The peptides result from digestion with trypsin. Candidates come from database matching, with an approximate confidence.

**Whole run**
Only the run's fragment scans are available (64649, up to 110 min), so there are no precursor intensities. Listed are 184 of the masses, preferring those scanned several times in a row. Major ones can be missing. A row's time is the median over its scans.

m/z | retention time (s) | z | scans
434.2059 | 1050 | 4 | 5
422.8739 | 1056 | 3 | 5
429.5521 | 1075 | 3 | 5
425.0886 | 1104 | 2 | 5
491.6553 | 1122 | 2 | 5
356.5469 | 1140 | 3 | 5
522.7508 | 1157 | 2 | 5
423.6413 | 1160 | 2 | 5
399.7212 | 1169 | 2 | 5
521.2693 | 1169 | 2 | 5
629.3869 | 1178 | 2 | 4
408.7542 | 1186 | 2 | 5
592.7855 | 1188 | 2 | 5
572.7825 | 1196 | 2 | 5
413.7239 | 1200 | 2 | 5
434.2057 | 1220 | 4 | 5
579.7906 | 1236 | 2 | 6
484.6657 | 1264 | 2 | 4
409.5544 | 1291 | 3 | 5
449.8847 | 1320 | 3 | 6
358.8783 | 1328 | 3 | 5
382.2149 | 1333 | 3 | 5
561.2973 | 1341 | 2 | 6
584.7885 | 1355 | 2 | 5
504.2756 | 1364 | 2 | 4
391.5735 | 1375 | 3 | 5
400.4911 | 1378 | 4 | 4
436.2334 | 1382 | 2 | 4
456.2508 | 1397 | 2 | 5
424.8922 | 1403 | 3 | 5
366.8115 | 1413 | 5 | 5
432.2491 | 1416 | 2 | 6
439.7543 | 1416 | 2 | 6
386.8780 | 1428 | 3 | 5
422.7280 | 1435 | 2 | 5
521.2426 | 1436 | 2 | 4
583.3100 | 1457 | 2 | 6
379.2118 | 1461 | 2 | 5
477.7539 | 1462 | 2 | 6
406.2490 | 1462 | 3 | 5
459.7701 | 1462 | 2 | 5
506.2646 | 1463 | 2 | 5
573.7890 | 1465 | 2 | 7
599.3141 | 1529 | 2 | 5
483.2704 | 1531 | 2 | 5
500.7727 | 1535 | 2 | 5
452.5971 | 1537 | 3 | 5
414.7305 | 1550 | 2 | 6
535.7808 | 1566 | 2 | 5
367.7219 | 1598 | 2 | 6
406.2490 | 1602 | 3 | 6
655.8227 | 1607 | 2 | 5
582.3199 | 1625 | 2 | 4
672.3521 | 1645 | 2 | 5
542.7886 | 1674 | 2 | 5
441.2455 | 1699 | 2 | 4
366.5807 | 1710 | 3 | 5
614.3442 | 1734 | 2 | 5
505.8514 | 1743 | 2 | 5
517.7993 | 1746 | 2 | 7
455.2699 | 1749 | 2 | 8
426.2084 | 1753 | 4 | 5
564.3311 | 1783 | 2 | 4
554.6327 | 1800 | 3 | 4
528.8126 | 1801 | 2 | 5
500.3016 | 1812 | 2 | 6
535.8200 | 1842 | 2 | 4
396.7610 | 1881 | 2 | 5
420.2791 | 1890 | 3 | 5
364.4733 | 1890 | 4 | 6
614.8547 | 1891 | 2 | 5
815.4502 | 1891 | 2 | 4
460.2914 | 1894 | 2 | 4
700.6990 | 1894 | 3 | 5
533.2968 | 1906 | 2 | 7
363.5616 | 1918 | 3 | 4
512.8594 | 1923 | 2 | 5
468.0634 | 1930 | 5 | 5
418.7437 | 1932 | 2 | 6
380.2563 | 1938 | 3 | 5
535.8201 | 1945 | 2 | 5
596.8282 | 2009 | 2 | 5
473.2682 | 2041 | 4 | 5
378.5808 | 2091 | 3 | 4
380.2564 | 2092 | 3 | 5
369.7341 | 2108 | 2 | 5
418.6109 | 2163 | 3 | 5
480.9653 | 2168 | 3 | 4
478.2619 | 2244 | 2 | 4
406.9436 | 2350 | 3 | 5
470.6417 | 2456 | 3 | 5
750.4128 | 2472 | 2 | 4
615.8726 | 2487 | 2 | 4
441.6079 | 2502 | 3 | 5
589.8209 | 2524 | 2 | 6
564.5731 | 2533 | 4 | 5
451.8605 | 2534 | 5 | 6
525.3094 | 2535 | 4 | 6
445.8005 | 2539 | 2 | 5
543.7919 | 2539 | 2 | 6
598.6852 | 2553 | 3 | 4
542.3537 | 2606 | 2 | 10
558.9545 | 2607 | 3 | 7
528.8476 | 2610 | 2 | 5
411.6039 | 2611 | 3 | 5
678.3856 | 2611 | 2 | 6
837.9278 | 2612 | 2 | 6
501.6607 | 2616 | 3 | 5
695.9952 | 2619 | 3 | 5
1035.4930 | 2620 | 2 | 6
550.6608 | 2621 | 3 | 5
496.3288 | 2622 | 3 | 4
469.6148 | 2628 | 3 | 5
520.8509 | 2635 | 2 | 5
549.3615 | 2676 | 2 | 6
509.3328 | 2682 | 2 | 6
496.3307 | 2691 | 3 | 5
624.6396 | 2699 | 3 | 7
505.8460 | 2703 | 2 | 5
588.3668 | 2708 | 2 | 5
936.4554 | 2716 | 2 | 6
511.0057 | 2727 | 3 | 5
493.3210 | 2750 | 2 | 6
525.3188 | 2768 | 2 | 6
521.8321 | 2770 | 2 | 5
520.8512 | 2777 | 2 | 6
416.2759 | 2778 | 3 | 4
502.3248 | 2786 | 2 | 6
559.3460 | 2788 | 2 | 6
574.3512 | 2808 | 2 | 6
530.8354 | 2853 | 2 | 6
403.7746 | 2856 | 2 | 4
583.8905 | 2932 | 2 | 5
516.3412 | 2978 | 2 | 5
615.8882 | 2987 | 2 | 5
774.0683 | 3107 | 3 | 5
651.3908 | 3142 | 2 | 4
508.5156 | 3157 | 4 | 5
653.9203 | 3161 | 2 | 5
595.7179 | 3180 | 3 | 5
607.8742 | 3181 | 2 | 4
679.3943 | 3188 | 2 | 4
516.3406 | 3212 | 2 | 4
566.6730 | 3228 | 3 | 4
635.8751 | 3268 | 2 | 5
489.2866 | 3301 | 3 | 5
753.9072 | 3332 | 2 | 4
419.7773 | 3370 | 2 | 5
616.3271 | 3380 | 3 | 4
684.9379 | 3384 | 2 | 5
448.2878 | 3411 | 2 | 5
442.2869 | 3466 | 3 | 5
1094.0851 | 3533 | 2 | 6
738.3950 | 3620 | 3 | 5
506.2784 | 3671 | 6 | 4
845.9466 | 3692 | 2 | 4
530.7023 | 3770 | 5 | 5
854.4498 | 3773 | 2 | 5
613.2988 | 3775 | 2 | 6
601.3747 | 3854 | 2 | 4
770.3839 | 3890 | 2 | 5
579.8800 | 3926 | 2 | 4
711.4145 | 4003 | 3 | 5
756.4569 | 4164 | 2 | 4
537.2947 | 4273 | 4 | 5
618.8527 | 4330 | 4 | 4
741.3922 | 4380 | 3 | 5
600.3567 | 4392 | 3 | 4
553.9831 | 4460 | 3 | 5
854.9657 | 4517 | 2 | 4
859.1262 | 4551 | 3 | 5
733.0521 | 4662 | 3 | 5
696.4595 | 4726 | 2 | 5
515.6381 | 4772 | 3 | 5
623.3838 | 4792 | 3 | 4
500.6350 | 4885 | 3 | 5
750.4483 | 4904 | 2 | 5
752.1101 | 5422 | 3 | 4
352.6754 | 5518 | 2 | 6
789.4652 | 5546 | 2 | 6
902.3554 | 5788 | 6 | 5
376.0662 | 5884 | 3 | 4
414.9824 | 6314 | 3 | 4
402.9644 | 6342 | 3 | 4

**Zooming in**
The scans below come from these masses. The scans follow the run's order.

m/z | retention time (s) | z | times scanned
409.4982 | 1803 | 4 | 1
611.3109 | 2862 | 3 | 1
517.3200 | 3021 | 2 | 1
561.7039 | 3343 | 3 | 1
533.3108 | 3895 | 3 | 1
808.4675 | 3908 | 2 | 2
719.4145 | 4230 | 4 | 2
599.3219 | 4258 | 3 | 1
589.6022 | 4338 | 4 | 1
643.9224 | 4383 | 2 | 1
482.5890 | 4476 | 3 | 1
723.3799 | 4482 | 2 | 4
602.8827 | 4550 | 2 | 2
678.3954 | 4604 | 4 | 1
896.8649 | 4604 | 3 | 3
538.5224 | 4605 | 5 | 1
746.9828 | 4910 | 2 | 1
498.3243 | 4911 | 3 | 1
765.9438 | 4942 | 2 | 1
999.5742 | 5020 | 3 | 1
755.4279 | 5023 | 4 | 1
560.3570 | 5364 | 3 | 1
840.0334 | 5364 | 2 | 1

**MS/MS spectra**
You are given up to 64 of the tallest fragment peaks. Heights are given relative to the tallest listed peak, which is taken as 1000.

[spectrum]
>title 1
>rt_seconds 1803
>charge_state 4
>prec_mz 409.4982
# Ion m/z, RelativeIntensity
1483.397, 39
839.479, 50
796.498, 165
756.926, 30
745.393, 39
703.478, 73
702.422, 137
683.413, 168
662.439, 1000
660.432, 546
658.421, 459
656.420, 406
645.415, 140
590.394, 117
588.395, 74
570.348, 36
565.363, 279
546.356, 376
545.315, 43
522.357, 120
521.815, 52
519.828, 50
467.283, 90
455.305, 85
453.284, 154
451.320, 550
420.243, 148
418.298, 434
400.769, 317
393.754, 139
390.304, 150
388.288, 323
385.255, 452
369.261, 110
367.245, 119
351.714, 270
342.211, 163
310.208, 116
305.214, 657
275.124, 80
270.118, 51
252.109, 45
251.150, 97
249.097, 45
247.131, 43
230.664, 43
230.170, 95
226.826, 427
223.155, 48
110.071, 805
Assignment: (tmtpro)-IQHLHHNK(tmtpro) (0.99)
Peak labels: y1 at 451.320, y2 at 565.363, y3 at 702.422, y3 2+ at 351.714, y4 at 839.479, y4 2+ at 420.243, y6 2+ at 545.315, b1 at 418.298, b2 at 546.356, b3 at 683.413, b3 2+ at 342.211, b4 at 796.498, b5 2+ at 467.283, a1 at 390.304, H immonium at 110.071, cleaved tag at 305.214

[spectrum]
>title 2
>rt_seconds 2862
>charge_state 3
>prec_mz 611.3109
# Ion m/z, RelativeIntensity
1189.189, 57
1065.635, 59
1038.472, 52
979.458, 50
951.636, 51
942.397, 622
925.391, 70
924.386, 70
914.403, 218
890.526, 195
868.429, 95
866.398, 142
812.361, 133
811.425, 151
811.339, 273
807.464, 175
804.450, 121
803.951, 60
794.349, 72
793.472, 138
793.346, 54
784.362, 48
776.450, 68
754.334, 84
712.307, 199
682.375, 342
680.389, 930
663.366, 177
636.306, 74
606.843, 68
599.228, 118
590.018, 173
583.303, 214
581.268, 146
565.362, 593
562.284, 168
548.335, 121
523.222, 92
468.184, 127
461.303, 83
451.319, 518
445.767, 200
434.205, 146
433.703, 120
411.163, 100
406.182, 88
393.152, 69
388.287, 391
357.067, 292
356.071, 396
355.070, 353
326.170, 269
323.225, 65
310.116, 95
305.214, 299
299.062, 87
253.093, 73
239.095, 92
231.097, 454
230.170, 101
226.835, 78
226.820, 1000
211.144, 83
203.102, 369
Assignment: TEIGTHDGMPLDNK(tmtpro) (0.99)
Peak labels: y1 at 451.319, y2 at 565.362, y3 at 680.389, y4 at 793.472, y5 at 890.526, y5 2+ at 445.767, b2 at 231.097, b7 at 754.334, b8 2+ at 406.182, b9 at 942.397, y2-NH3 at 548.335, y3-NH3 at 663.366, y4-NH3 at 776.450, b3-H2O at 326.170, b8-H2O at 793.346, b9-H2O at 924.386, a2 at 203.102, a9 at 914.403, int HDG at 310.116, int GTHD at 411.163, cleaved tag at 305.214, b9-H2O 13C at 925.391

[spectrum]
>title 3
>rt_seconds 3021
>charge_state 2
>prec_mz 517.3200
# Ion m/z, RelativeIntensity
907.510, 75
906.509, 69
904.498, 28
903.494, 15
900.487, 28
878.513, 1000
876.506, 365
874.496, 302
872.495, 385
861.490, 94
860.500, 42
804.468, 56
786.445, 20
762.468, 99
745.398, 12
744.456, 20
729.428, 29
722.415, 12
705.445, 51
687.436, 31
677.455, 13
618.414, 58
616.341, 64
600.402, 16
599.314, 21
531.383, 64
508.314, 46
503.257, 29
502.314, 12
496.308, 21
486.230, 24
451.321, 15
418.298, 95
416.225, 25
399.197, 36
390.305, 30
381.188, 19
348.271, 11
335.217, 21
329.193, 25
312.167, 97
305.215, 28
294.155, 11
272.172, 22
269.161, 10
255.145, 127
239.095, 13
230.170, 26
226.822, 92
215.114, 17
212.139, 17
Assignment: (tmtpro)-LLSSGPR (0.99)
Peak labels: y2 at 272.172, y3 at 329.193, y4 at 416.225, y5 at 503.257, y6 at 616.341, b1 at 418.298, b2 at 531.383, b3 at 618.414, b4 at 705.445, b5 at 762.468, y2-NH3 at 255.145, y3-NH3 at 312.167, y4-NH3 at 399.197, y5-NH3 at 486.230, y6-NH3 at 599.314, b3-H2O at 600.402, b4-H2O at 687.436, b5-H2O at 744.456, a1 at 390.305, a4 at 677.455, precursor-H2O 2+ at 508.314, cleaved tag at 305.215

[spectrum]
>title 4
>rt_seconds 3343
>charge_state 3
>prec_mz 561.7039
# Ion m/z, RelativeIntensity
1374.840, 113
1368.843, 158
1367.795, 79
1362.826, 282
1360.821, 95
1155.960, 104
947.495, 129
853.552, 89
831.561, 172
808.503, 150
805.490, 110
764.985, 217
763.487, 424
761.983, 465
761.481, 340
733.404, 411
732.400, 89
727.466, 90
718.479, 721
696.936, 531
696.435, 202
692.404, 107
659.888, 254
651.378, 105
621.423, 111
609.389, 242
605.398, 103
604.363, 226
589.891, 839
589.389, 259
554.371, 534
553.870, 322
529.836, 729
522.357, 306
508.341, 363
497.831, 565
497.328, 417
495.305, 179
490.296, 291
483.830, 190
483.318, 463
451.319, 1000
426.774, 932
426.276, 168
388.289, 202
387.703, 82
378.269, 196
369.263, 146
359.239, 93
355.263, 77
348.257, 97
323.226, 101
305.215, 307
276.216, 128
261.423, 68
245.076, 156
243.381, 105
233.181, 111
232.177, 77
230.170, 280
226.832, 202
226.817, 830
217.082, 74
Assignment: (tmtpro)-K(tmtpro)DIPIGK(tmtpro) (0.95)
Peak labels: y1 at 451.319, y2 at 508.341, y3 at 621.423, y4 at 718.479, y5 at 831.561, b1 2+ at 369.263, b2 2+ at 426.774, b3 2+ at 483.318, cleaved tag at 305.215
Probably mixed in: (tmtpro)-LADEVDESAK(tmtpro)/3 at m/z 562.31, with y2 at 522.357, b3 at 604.363, y3 at 609.389, b4 at 733.404, b6 at 947.495

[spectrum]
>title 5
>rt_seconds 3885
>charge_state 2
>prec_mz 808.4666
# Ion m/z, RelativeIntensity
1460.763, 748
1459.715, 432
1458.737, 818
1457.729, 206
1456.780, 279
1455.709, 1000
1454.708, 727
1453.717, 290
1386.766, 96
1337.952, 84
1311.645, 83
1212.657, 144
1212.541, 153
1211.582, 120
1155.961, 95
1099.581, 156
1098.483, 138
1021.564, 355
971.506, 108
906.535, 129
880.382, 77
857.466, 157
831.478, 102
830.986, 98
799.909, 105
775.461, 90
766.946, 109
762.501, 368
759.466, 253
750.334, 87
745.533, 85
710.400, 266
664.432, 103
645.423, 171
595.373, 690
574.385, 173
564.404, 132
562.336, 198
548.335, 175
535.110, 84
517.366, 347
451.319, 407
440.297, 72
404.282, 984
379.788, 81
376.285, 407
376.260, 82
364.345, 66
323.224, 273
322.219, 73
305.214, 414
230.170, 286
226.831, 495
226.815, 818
Assignment: (tmtpro)-VLGANFDGSK(tmtpro) (0.99)
Peak labels: y1 at 451.319, y3 at 595.373, y4 at 710.400, y5 at 857.466, y6 at 971.506, y9 at 1212.657, b1 at 404.282, b2 at 517.366, b3 at 574.385, b4 at 645.423, b5 at 759.466, b6 at 906.535, b7 at 1021.564, a1 at 376.285, cleaved tag at 305.214

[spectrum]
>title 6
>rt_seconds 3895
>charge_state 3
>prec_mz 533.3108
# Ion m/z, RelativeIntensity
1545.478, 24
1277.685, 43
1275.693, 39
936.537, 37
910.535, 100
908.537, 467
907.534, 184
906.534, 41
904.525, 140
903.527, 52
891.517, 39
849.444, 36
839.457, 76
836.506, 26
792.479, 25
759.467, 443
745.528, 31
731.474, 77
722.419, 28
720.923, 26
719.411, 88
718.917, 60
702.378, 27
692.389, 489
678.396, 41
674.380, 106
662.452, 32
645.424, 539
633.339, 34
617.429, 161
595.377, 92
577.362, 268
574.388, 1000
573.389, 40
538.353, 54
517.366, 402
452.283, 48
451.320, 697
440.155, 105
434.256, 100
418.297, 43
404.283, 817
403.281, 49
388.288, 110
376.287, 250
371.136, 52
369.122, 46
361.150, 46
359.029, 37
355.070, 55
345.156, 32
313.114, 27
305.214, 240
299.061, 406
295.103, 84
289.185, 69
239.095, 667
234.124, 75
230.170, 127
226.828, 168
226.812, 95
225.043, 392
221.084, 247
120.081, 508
Assignment: none found

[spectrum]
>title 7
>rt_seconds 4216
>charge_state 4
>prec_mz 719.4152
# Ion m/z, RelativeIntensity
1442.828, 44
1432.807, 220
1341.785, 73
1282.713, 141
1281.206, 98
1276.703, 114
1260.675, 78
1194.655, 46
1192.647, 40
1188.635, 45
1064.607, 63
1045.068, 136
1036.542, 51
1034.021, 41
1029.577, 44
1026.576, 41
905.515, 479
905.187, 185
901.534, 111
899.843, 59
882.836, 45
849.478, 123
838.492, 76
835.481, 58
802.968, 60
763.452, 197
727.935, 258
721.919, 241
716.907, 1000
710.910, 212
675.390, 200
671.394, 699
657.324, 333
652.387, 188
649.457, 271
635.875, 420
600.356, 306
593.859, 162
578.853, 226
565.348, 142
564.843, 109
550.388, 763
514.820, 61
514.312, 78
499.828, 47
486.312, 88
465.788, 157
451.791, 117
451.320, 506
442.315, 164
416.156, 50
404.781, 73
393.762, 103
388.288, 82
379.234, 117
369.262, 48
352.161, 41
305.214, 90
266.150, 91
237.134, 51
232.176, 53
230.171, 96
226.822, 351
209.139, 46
Assignment: (tmtpro)-K(tmtpro)AYGQFEPPALYDHVVK(tmtpro) (0.99)
Peak labels: y1 at 451.320, y2 at 550.388, y3 at 649.457, y4 2+ at 393.762, y5 at 901.534, y6 at 1064.607, y10 at 1442.828, y10 2+ at 721.919, b1 2+ at 369.262, b2 2+ at 404.781, b3 2+ at 486.312, b4 2+ at 514.820, b5 2+ at 578.853, b6 2+ at 652.387, b7 at 1432.807, b7 2+ at 716.907, b10 2+ at 849.478, b13 2+ at 1045.068, int HV-CO at 209.139, int HV at 237.134, int PPA at 266.150, int DHV at 352.161, int PPAL at 379.234, int YDH at 416.156, int PPALYD at 657.324, cleaved tag at 305.214

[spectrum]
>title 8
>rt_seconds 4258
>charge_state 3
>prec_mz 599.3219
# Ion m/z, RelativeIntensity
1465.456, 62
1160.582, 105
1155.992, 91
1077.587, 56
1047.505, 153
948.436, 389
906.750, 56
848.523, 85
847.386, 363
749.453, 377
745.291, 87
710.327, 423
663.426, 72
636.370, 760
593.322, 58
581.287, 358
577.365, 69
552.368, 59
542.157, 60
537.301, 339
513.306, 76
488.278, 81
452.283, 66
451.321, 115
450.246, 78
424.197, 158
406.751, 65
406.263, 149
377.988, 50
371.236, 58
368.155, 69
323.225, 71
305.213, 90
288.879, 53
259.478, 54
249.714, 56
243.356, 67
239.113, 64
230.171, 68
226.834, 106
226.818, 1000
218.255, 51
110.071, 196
Assignment: (tmtpro)-TMVIVTHEMGFAR (0.99)
Peak labels: y4 at 450.246, y5 at 581.287, y6 at 710.327, y7 at 847.386, y7 2+ at 424.197, y8 at 948.436, y9 at 1047.505, y10 at 1160.582, b1 at 406.263, b2 at 537.301, b3 at 636.370, b4 at 749.453, b5 at 848.523, precursor-H2O 3+ at 593.322, int TH at 239.113, int THE at 368.155, H immonium at 110.071, cleaved tag at 305.213

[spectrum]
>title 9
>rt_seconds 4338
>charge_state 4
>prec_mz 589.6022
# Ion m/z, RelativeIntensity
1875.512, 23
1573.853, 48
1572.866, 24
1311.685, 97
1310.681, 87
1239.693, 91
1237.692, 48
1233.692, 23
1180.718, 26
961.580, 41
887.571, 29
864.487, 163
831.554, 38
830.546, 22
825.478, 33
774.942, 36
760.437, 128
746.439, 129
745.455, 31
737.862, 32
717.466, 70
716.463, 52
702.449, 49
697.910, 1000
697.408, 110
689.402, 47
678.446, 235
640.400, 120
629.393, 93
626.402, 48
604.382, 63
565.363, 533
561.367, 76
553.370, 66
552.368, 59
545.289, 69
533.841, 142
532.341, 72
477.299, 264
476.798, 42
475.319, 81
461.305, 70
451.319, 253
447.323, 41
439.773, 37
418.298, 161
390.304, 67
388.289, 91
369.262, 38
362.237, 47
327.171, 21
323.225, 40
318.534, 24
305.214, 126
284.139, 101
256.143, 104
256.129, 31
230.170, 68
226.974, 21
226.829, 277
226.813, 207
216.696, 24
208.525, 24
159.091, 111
Assignment: (tmtpro)-K(tmtpro)TDLNVDPWINK(tmtpro) (0.99)
Peak labels: y1 at 451.319, y2 at 565.363, y3 at 678.446, y5 at 961.580, b1 2+ at 369.262, b3 2+ at 477.299, b4 2+ at 533.841, b5 at 1180.718, b6 2+ at 640.400, b7 2+ at 697.910, b8 2+ at 746.439, b7-NH3 2+ at 689.402, int PW-CO at 256.143, int PW at 284.139, W immonium at 159.091, cleaved tag at 305.214

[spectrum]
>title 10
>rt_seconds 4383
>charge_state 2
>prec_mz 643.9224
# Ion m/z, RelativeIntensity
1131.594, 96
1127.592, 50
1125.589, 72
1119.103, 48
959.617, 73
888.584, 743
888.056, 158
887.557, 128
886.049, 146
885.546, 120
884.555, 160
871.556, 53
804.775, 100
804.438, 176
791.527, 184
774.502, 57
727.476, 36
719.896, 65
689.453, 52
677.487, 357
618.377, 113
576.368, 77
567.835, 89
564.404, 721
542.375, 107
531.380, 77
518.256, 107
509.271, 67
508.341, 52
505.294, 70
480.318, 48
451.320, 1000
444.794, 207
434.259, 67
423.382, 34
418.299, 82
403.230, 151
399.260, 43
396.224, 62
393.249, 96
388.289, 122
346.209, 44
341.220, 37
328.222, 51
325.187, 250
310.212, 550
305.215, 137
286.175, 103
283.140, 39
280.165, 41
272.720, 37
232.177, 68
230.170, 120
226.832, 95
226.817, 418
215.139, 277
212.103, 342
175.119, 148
Assignment: LTIAPNLLK(tmtpro) (0.99)
Peak labels: y1 at 451.320, y2 at 564.404, y3 at 677.487, y4 at 791.527, y5 at 888.584, y5 2+ at 444.794, y6 at 959.617, y6 2+ at 480.318, b2 at 215.139, b3 at 328.222, b4 at 399.260, y4-NH3 at 774.502, y5-NH3 at 871.556, b3-H2O at 310.212, int PN at 212.103, int APN at 283.140, int TIA at 286.175, int PNL at 325.187, int NLL at 341.220, int IAPN at 396.224, cleaved tag at 305.215

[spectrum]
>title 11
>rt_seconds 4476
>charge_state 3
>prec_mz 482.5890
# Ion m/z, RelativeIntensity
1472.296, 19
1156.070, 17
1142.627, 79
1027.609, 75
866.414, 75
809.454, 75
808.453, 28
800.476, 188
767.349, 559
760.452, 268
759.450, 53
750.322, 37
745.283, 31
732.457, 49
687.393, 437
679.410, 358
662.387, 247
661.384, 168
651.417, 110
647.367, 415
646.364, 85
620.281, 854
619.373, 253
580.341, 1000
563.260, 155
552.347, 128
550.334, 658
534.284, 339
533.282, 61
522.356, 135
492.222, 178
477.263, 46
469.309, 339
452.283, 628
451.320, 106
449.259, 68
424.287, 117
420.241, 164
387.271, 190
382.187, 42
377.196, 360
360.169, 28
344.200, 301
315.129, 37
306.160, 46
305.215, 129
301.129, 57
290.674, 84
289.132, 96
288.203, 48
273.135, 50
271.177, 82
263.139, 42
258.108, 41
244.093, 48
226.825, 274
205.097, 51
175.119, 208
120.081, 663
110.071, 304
Assignment: (tmtpro)-FQVFGADAMR (0.99)
Peak labels: y1 at 175.119, y2 at 306.160, y3 at 377.196, y4 at 492.222, y5 at 563.260, y6 at 620.281, y7 at 767.349, y8 at 866.414, b1 at 452.283, b2 at 580.341, b3 at 679.410, y2-NH3 at 289.132, y3-NH3 at 360.169, y7-NH3 at 750.322, b3-NH3 at 662.387, b4-NH3 at 809.454, a1 at 424.287, a2 at 552.347, a3 at 651.417, int FG at 205.097, int GAD at 244.093, int ADA at 258.108, int GADA at 315.129, F immonium at 120.081, cleaved tag at 305.215

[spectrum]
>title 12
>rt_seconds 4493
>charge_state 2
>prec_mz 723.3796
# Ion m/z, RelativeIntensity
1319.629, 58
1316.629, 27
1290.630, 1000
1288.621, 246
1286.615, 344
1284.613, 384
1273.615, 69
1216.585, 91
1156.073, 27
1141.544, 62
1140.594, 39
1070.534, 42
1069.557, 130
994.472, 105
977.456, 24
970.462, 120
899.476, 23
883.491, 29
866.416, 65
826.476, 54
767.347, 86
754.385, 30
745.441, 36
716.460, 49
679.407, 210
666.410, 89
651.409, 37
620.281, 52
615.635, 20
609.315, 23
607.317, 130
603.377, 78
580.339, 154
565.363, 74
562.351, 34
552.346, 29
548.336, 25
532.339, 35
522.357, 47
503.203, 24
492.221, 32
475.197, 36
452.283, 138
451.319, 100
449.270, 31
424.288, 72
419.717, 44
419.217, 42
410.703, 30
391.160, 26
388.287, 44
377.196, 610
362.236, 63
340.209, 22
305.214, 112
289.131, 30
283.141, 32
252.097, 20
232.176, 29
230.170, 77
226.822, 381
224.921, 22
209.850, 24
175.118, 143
The same neutral mass as scan 11, in a different charge state and at about the same time. Recurring here: that scan's b2, b3, y1, y3, y4, y6, y7 and y8.
Assignment: (tmtpro)-FQVFGADAMR (0.99)
Peak labels: y1 at 175.118, y3 at 377.196, y4 at 492.221, y6 at 620.281, y7 at 767.347, y8 at 866.416, y9 at 994.472, b1 at 452.283, b2 at 580.339, b3 at 679.407, b4 at 826.476, b5 at 883.491, b7 at 1069.557, b8 at 1140.594, y2-NH3 at 289.131, y4-NH3 at 475.197, y9-NH3 at 977.456, a1 at 424.288, a2 at 552.346, a3 at 651.409, int FGAD at 391.160, cleaved tag at 305.214
Probably mixed in: (tmtpro)-GMNFTDVATQMTNK(tmtpro)/3 at m/z 722.71, with y1 at 451.319, y2 at 565.363, b3 at 607.317, y3 at 666.410, b4 at 754.385, b6 at 970.462

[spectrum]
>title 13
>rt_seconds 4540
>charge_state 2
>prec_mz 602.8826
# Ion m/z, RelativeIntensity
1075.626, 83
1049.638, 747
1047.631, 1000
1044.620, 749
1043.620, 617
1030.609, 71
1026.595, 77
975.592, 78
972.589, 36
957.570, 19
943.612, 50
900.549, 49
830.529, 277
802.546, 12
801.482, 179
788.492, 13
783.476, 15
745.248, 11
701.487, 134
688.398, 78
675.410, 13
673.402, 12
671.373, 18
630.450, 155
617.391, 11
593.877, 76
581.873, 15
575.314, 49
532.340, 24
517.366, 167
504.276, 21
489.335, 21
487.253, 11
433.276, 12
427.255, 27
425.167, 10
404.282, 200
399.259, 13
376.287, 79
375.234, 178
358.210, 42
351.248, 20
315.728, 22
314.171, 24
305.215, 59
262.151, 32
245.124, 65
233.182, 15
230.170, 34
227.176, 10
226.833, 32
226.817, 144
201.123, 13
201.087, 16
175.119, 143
Assignment: (tmtpro)-VILAELSR (0.99)
Peak labels: y1 at 175.119, y2 at 262.151, y3 at 375.234, y4 at 504.276, y5 at 575.314, y6 at 688.398, y7 at 801.482, b1 at 404.282, b2 at 517.366, b3 at 630.450, b4 at 701.487, b5 at 830.529, b6 at 943.612, y2-NH3 at 245.124, y3-NH3 at 358.210, y4-NH3 at 487.253, y6-NH3 at 671.373, y7-H2O at 783.476, a1 at 376.287, precursor-H2O 2+ at 593.877, int LAE at 314.171, int ILAE at 427.255, cleaved tag at 305.215

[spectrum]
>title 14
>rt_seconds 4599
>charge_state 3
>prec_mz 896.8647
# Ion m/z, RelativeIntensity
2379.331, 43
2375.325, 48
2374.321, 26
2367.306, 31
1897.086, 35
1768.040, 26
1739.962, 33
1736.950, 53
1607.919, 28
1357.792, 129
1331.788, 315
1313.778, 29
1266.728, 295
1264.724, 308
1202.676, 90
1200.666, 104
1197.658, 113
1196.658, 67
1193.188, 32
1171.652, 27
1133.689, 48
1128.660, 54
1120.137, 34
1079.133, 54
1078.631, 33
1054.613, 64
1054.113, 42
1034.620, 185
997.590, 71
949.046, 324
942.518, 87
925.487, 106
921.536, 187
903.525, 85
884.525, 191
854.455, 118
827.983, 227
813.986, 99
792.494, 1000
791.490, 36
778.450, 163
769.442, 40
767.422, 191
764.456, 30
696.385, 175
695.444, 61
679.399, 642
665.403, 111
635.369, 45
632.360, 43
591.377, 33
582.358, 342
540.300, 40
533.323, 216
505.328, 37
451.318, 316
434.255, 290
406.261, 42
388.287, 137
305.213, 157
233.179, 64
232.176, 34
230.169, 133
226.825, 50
Assignment: (tmtpro)-EVYASAK(tmtpro)PTVLEPIMK(tmtpro) (0.98)
Peak labels: y1 at 451.318, y2 at 582.358, y3 at 695.444, y4 at 792.494, y5 at 921.536, y6 at 1034.620, y7 at 1133.689, y9 at 1331.788, y14 2+ at 1078.631, b1 at 434.255, b2 at 533.323, b3 at 696.385, b4 at 767.422, b5 at 854.455, b6 at 925.487, b7 at 1357.792, b7 2+ at 679.399, b9 2+ at 778.450, b10 2+ at 827.983, b11 at 1768.040, b11 2+ at 884.525, b12 at 1897.086, b12 2+ at 949.046, b14 2+ at 1054.113, y5-H2O at 903.525, y9-H2O at 1313.778, b9-H2O 2+ at 769.442, a1 at 406.261, a2 at 505.328, int PTVLE at 540.300, int SAK(tmtpro) at 591.377, cleaved tag at 305.213, b14 2+ 13C at 1054.613, y14 2+ 13C at 1079.133

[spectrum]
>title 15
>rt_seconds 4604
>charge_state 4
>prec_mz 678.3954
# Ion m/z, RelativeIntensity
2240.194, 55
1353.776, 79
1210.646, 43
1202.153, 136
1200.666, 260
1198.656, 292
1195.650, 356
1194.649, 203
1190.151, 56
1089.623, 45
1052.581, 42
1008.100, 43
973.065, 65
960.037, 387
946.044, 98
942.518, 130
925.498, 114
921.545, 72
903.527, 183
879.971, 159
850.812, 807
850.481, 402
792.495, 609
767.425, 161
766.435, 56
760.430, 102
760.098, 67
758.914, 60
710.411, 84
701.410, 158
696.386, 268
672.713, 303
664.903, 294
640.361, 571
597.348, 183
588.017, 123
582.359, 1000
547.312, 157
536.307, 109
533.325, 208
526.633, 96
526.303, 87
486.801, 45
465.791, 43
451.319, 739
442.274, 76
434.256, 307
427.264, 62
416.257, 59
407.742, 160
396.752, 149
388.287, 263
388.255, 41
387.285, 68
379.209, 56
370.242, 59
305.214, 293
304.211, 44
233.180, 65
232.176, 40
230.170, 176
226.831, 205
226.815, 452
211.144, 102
Against scan 14, the neutral mass is about 21.98 Da heavier. The peaks in common include that scan's b1, b2, b3, b4, b6, y1, y2 and y4. Shifted by that mass, divided by the ion's charge: that scan's b12 2+ to 960.037, y9 to 1353.776, y14 2+ to 1089.623.
Assignment: (tmtpro)-EVYASAK(tmtpro)PTVLEPIMK(tmtpro) and a sodium ion in place of a proton (+21.982 Da), position not fixed by the fragments (0.90)
Peak labels: y1 at 451.319, y2 at 582.359, y4 at 792.495, y4 2+ at 396.752, y9 at 1353.776, y13 2+ at 1008.100, y14 2+ at 1089.623, b1 at 434.256, b2 at 533.325, b3 at 696.386, b4 at 767.425, b6 at 925.498, b12 2+ at 960.037, cleaved tag at 305.214

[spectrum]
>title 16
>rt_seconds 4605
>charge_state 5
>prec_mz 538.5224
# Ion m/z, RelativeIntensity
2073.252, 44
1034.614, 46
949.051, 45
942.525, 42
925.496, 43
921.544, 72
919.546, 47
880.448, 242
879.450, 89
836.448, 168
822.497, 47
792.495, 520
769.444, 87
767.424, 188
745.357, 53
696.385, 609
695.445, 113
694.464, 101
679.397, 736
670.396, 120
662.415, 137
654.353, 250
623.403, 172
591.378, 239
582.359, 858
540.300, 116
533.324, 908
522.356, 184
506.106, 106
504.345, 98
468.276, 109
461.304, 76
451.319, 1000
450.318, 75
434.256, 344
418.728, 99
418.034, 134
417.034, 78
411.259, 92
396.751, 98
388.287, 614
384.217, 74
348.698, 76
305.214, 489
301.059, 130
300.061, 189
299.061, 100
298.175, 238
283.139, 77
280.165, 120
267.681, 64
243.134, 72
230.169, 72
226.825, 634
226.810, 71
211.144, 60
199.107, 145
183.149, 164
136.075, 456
Same neutral mass as scan 14, in a different charge state and at about the same time. Recurring here: scan 14's b7 2+, b12 2+, y1, y2, y3, y4, y5 and y6.
Assignment: (tmtpro)-EVYASAK(tmtpro)PTVLEPIMK(tmtpro) (0.99)
Peak labels: y1 at 451.319, y2 at 582.359, y3 at 695.445, y4 at 792.495, y4 2+ at 396.751, y5 at 921.544, y6 at 1034.614, b1 at 434.256, b2 at 533.324, b3 at 696.385, b4 at 767.424, b6 at 925.496, b7 2+ at 679.397, b12 2+ at 949.051, b5-H2O at 836.448, b7-H2O 2+ at 670.396, b9-H2O 2+ at 769.444, int PI-CO at 183.149, int PT at 199.107, int PI at 211.144, int LE at 243.134, int PTV-H2O at 280.165, int PTV at 298.175, int PTVL at 411.259, int AK(tmtpro) at 504.345, int PTVLE at 540.300, int SAK(tmtpro) at 591.378, int ASAK(tmtpro) at 662.415, Y immonium at 136.075, cleaved tag at 305.214

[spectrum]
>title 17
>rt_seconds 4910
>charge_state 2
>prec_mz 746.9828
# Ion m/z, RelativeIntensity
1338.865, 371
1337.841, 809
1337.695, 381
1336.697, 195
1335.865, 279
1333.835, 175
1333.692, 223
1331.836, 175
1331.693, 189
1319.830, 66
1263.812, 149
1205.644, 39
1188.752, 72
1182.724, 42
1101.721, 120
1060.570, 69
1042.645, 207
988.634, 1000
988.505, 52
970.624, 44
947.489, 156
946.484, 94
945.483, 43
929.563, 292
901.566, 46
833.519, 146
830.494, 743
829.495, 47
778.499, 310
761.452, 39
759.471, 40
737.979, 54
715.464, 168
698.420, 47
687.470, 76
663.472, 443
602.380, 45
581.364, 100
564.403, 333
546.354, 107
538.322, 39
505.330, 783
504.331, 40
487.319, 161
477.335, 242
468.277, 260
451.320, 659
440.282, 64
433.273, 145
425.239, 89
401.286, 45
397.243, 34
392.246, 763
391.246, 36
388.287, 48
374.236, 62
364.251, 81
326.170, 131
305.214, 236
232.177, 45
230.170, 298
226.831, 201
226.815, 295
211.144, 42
Assignment: (tmtpro)-SLPIDVLK(tmtpro) (0.99)
Peak labels: y1 at 451.320, y2 at 564.403, y3 at 663.472, y4 at 778.499, y6 at 988.634, y7 at 1101.721, b1 at 392.246, b2 at 505.330, b3 at 602.380, b4 at 715.464, b5 at 830.494, b6 at 929.563, b7 at 1042.645, y6-H2O at 970.624, b2-H2O at 487.319, a1 at 364.251, a2 at 477.335, a4 at 687.470, a6 at 901.566, precursor-H2O 2+ at 737.979, int LP at 211.144, int PID at 326.170, int PIDV at 425.239, int PIDVL at 538.322, cleaved tag at 305.214

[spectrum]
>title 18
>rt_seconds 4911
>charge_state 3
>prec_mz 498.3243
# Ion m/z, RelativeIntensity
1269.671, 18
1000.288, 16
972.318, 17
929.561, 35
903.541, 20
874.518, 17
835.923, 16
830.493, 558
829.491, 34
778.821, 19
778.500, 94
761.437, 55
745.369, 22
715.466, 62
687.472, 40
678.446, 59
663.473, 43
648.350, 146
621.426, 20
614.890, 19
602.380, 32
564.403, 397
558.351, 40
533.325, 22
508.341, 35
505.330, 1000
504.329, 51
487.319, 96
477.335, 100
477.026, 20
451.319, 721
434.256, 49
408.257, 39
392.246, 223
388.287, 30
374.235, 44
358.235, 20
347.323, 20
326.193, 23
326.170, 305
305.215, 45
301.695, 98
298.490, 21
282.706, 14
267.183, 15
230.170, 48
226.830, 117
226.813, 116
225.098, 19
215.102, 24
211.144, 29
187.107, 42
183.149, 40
Same neutral mass as scan 17, at another charge and at about the same time. Recurring here: that scan's b3, b4, b5, b6, y1, y2, y3 and y4.
Assignment: (tmtpro)-SLPIDVLK(tmtpro) (0.99)
Peak labels: y1 at 451.319, y2 at 564.403, y2 2+ at 282.706, y3 at 663.473, y4 at 778.500, b1 at 392.246, b2 at 505.330, b3 at 602.380, b4 at 715.466, b5 at 830.493, b6 at 929.561, b2-H2O at 487.319, a2 at 477.335, a4 at 687.472, int LP-CO at 183.149, int DV-CO at 187.107, int LP at 211.144, int DV at 215.102, int PID at 326.170, cleaved tag at 305.215
Probably mixed in: (tmtpro)-EVDLLLVSHGLGK(tmtpro)/4 at m/z 497.81, with y2 at 508.341, b2 at 533.325, y3 at 621.426, b3 at 648.350, y4 at 678.446, b4 at 761.437, b5 at 874.518

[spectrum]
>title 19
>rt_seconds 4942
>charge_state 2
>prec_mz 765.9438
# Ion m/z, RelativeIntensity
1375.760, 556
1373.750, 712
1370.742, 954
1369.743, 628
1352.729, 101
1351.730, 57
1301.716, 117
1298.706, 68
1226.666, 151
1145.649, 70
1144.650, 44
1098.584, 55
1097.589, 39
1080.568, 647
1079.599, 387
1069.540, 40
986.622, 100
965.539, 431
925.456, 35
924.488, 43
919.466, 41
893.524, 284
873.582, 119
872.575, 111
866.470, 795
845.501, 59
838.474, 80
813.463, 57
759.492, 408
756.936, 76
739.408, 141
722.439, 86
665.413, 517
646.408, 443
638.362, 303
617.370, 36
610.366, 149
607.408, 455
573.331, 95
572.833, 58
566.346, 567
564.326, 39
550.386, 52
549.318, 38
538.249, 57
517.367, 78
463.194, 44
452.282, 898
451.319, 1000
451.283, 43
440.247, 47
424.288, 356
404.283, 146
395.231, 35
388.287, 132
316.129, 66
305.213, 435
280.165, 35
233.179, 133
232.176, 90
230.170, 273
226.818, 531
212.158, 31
Assignment: (tmtpro)-FWEVVDK(tmtpro) (0.95)
Peak labels: y1 at 451.319, y2 at 566.346, y3 at 665.413, y5 at 893.524, y6 at 1079.599, b1 at 452.282, b2 at 638.362, b4 at 866.470, b5 at 965.539, b6 at 1080.568, y2-NH3 at 549.318, a1 at 424.288, a2 at 610.366, a3 at 739.408, a4 at 838.474, precursor-H2O 2+ at 756.936, int WE at 316.129, cleaved tag at 305.213

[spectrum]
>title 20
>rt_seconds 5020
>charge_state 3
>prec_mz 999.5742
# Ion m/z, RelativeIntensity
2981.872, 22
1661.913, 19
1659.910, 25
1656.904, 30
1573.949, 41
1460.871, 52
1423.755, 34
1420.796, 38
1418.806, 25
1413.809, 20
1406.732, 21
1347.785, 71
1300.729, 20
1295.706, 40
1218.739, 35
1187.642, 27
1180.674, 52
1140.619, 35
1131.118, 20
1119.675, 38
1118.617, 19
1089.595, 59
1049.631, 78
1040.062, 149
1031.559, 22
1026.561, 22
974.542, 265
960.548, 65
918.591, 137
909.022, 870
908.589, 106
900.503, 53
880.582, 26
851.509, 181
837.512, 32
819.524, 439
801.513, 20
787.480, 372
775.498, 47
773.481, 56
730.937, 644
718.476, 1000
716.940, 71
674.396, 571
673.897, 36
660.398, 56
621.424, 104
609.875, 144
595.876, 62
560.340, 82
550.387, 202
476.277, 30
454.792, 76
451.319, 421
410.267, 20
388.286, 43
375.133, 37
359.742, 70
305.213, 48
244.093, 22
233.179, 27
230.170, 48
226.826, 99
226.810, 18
Assignment: (tmtpro)-GNK(tmtpro)PNVELIQDMMVTPAVK(tmtpro) (0.99)
Peak labels: y1 at 451.319, y2 at 550.387, y3 at 621.424, y4 at 718.476, y4 2+ at 359.742, y5 at 819.524, y5 2+ at 410.267, y6 at 918.591, y7 at 1049.631, y8 at 1180.674, y9 at 1295.706, y10 at 1423.755, b2 at 476.277, b3 2+ at 454.792, b5 at 1119.675, b5 2+ at 560.340, b6 at 1218.739, b6 2+ at 609.875, b7 at 1347.785, b7 2+ at 674.396, b8 at 1460.871, b8 2+ at 730.937, b9 at 1573.949, b9 2+ at 787.480, b10 2+ at 851.509, b11 2+ at 909.022, b12 2+ at 974.542, b13 2+ at 1040.062, b14 2+ at 1089.595, y5-H2O at 801.513, y10-NH3 at 1406.732, b11-NH3 2+ at 900.503, b15-H2O 2+ at 1131.118, a3 at 880.582, int QD at 244.093, int QDM at 375.133, cleaved tag at 305.213

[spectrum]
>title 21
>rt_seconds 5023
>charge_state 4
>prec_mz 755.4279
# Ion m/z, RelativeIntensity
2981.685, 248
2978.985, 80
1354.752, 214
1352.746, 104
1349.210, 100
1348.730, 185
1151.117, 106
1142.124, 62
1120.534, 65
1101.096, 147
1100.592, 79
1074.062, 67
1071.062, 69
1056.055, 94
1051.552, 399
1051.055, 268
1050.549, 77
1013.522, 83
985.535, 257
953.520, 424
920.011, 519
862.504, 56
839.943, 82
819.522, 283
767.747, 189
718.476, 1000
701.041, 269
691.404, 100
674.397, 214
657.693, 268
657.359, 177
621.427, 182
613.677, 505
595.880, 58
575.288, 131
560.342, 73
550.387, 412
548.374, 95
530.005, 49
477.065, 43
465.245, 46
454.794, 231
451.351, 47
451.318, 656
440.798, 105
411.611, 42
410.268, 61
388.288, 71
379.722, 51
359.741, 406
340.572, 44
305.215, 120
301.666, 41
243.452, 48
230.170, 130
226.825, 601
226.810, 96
Against scan 20, the neutral mass is about 21.98 Da heavier. Recurring here: that scan's b7 2+, y1, y2, y3, y4, y4 2+, y5 and y5 2+. Shifted by that mass, divided by the ion's charge: that scan's b11 2+ to 920.011, b12 2+ to 985.535, b13 2+ to 1051.055, b14 2+ to 1100.592.
Assignment: (tmtpro)-GNK(tmtpro)PNVELIQDMMVTPAVK(tmtpro), carrying a sodium ion in place of a proton (+21.982 Da) at an undetermined site (0.90)
Peak labels: y1 at 451.318, y2 at 550.387, y3 at 621.427, y4 at 718.476, y4 2+ at 359.741, y5 at 819.522, y5 2+ at 410.268, y16 2+ at 1056.055, b3 2+ at 454.794, b5 2+ at 560.342, b7 2+ at 674.397, b11 2+ at 920.011, b12 2+ at 985.535, b13 2+ at 1051.055, b14 2+ at 1100.592, b15 2+ at 1151.117, b15-H2O 2+ at 1142.124, cleaved tag at 305.215, b13 2+ 13C at 1051.552, b14 2+ 13C at 1101.096

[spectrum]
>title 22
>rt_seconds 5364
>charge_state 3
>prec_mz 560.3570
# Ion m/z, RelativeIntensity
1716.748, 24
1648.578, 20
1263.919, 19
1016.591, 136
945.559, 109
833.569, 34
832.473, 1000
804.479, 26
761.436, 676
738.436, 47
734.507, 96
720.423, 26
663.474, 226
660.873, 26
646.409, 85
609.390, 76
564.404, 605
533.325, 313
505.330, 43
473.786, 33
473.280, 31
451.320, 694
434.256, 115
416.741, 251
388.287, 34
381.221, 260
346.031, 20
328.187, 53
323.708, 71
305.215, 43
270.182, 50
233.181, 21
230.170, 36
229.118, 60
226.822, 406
Assignment: (tmtpro)-EVLDALAVLK(tmtpro) (0.99)
Peak labels: y1 at 451.320, y2 at 564.404, y3 at 663.474, y4 at 734.507, b1 at 434.256, b2 at 533.325, b3 at 646.409, b4 at 761.436, b5 at 832.473, b6 at 945.559, b7 at 1016.591, a2 at 505.330, a5 at 804.479, int LD at 229.118, int VLD at 328.187, cleaved tag at 305.215

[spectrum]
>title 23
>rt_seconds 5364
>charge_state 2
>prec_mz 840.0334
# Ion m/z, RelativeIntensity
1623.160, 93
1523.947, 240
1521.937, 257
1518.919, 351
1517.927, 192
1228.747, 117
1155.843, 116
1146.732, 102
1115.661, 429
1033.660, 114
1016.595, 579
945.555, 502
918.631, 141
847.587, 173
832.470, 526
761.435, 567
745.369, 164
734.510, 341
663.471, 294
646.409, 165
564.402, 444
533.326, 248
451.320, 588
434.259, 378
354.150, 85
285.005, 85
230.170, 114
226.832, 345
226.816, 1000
The same neutral mass as scan 22, in a different charge state and at about the same time. Shared peaks include scan 22's b4, b5, b6, b7, y1, y2, y3 and y4.
Assignment: (tmtpro)-EVLDALAVLK(tmtpro) (0.99)
Peak labels: y1 at 451.320, y2 at 564.402, y3 at 663.471, y4 at 734.510, y5 at 847.587, y6 at 918.631, y7 at 1033.660, y8 at 1146.732, b1 at 434.259, b2 at 533.326, b3 at 646.409, b4 at 761.435, b5 at 832.470, b6 at 945.555, b7 at 1016.595, b8 at 1115.661, b9 at 1228.747

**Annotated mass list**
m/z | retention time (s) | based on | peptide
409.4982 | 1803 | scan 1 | (tmtpro)-IQHLHHNK(tmtpro)
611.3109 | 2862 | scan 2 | TEIGTHDGMPLDNK(tmtpro)
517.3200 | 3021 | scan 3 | (tmtpro)-LLSSGPR
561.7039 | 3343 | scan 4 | (tmtpro)-K(tmtpro)DIPIGK(tmtpro)
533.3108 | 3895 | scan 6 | unknown
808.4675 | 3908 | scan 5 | (tmtpro)-VLGANFDGSK(tmtpro)
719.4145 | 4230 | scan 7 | (tmtpro)-K(tmtpro)AYGQFEPPALYDHVVK(tmtpro)
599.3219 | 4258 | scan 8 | (tmtpro)-TMVIVTHEMGFAR
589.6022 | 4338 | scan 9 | (tmtpro)-K(tmtpro)TDLNVDPWINK(tmtpro)
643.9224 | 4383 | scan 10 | LTIAPNLLK(tmtpro)
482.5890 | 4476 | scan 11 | (tmtpro)-FQVFGADAMR
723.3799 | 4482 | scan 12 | (tmtpro)-FQVFGADAMR
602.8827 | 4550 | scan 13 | (tmtpro)-VILAELSR
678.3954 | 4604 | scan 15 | (tmtpro)-EVYASAK(tmtpro)PTVLEPIMK(tmtpro) with a sodium ion in place of a proton (+21.982 Da) (unlocalised)
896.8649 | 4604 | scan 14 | (tmtpro)-EVYASAK(tmtpro)PTVLEPIMK(tmtpro)
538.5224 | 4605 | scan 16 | (tmtpro)-EVYASAK(tmtpro)PTVLEPIMK(tmtpro)
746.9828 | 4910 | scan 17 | (tmtpro)-SLPIDVLK(tmtpro)
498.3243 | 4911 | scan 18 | (tmtpro)-SLPIDVLK(tmtpro)
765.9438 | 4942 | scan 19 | (tmtpro)-FWEVVDK(tmtpro)
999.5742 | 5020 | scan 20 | (tmtpro)-GNK(tmtpro)PNVELIQDMMVTPAVK(tmtpro)
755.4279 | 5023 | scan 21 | (tmtpro)-GNK(tmtpro)PNVELIQDMMVTPAVK(tmtpro) with a sodium ion in place of a proton (+21.982 Da); the site is not settled
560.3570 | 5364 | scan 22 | (tmtpro)-EVLDALAVLK(tmtpro)
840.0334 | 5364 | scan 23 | (tmtpro)-EVLDALAVLK(tmtpro)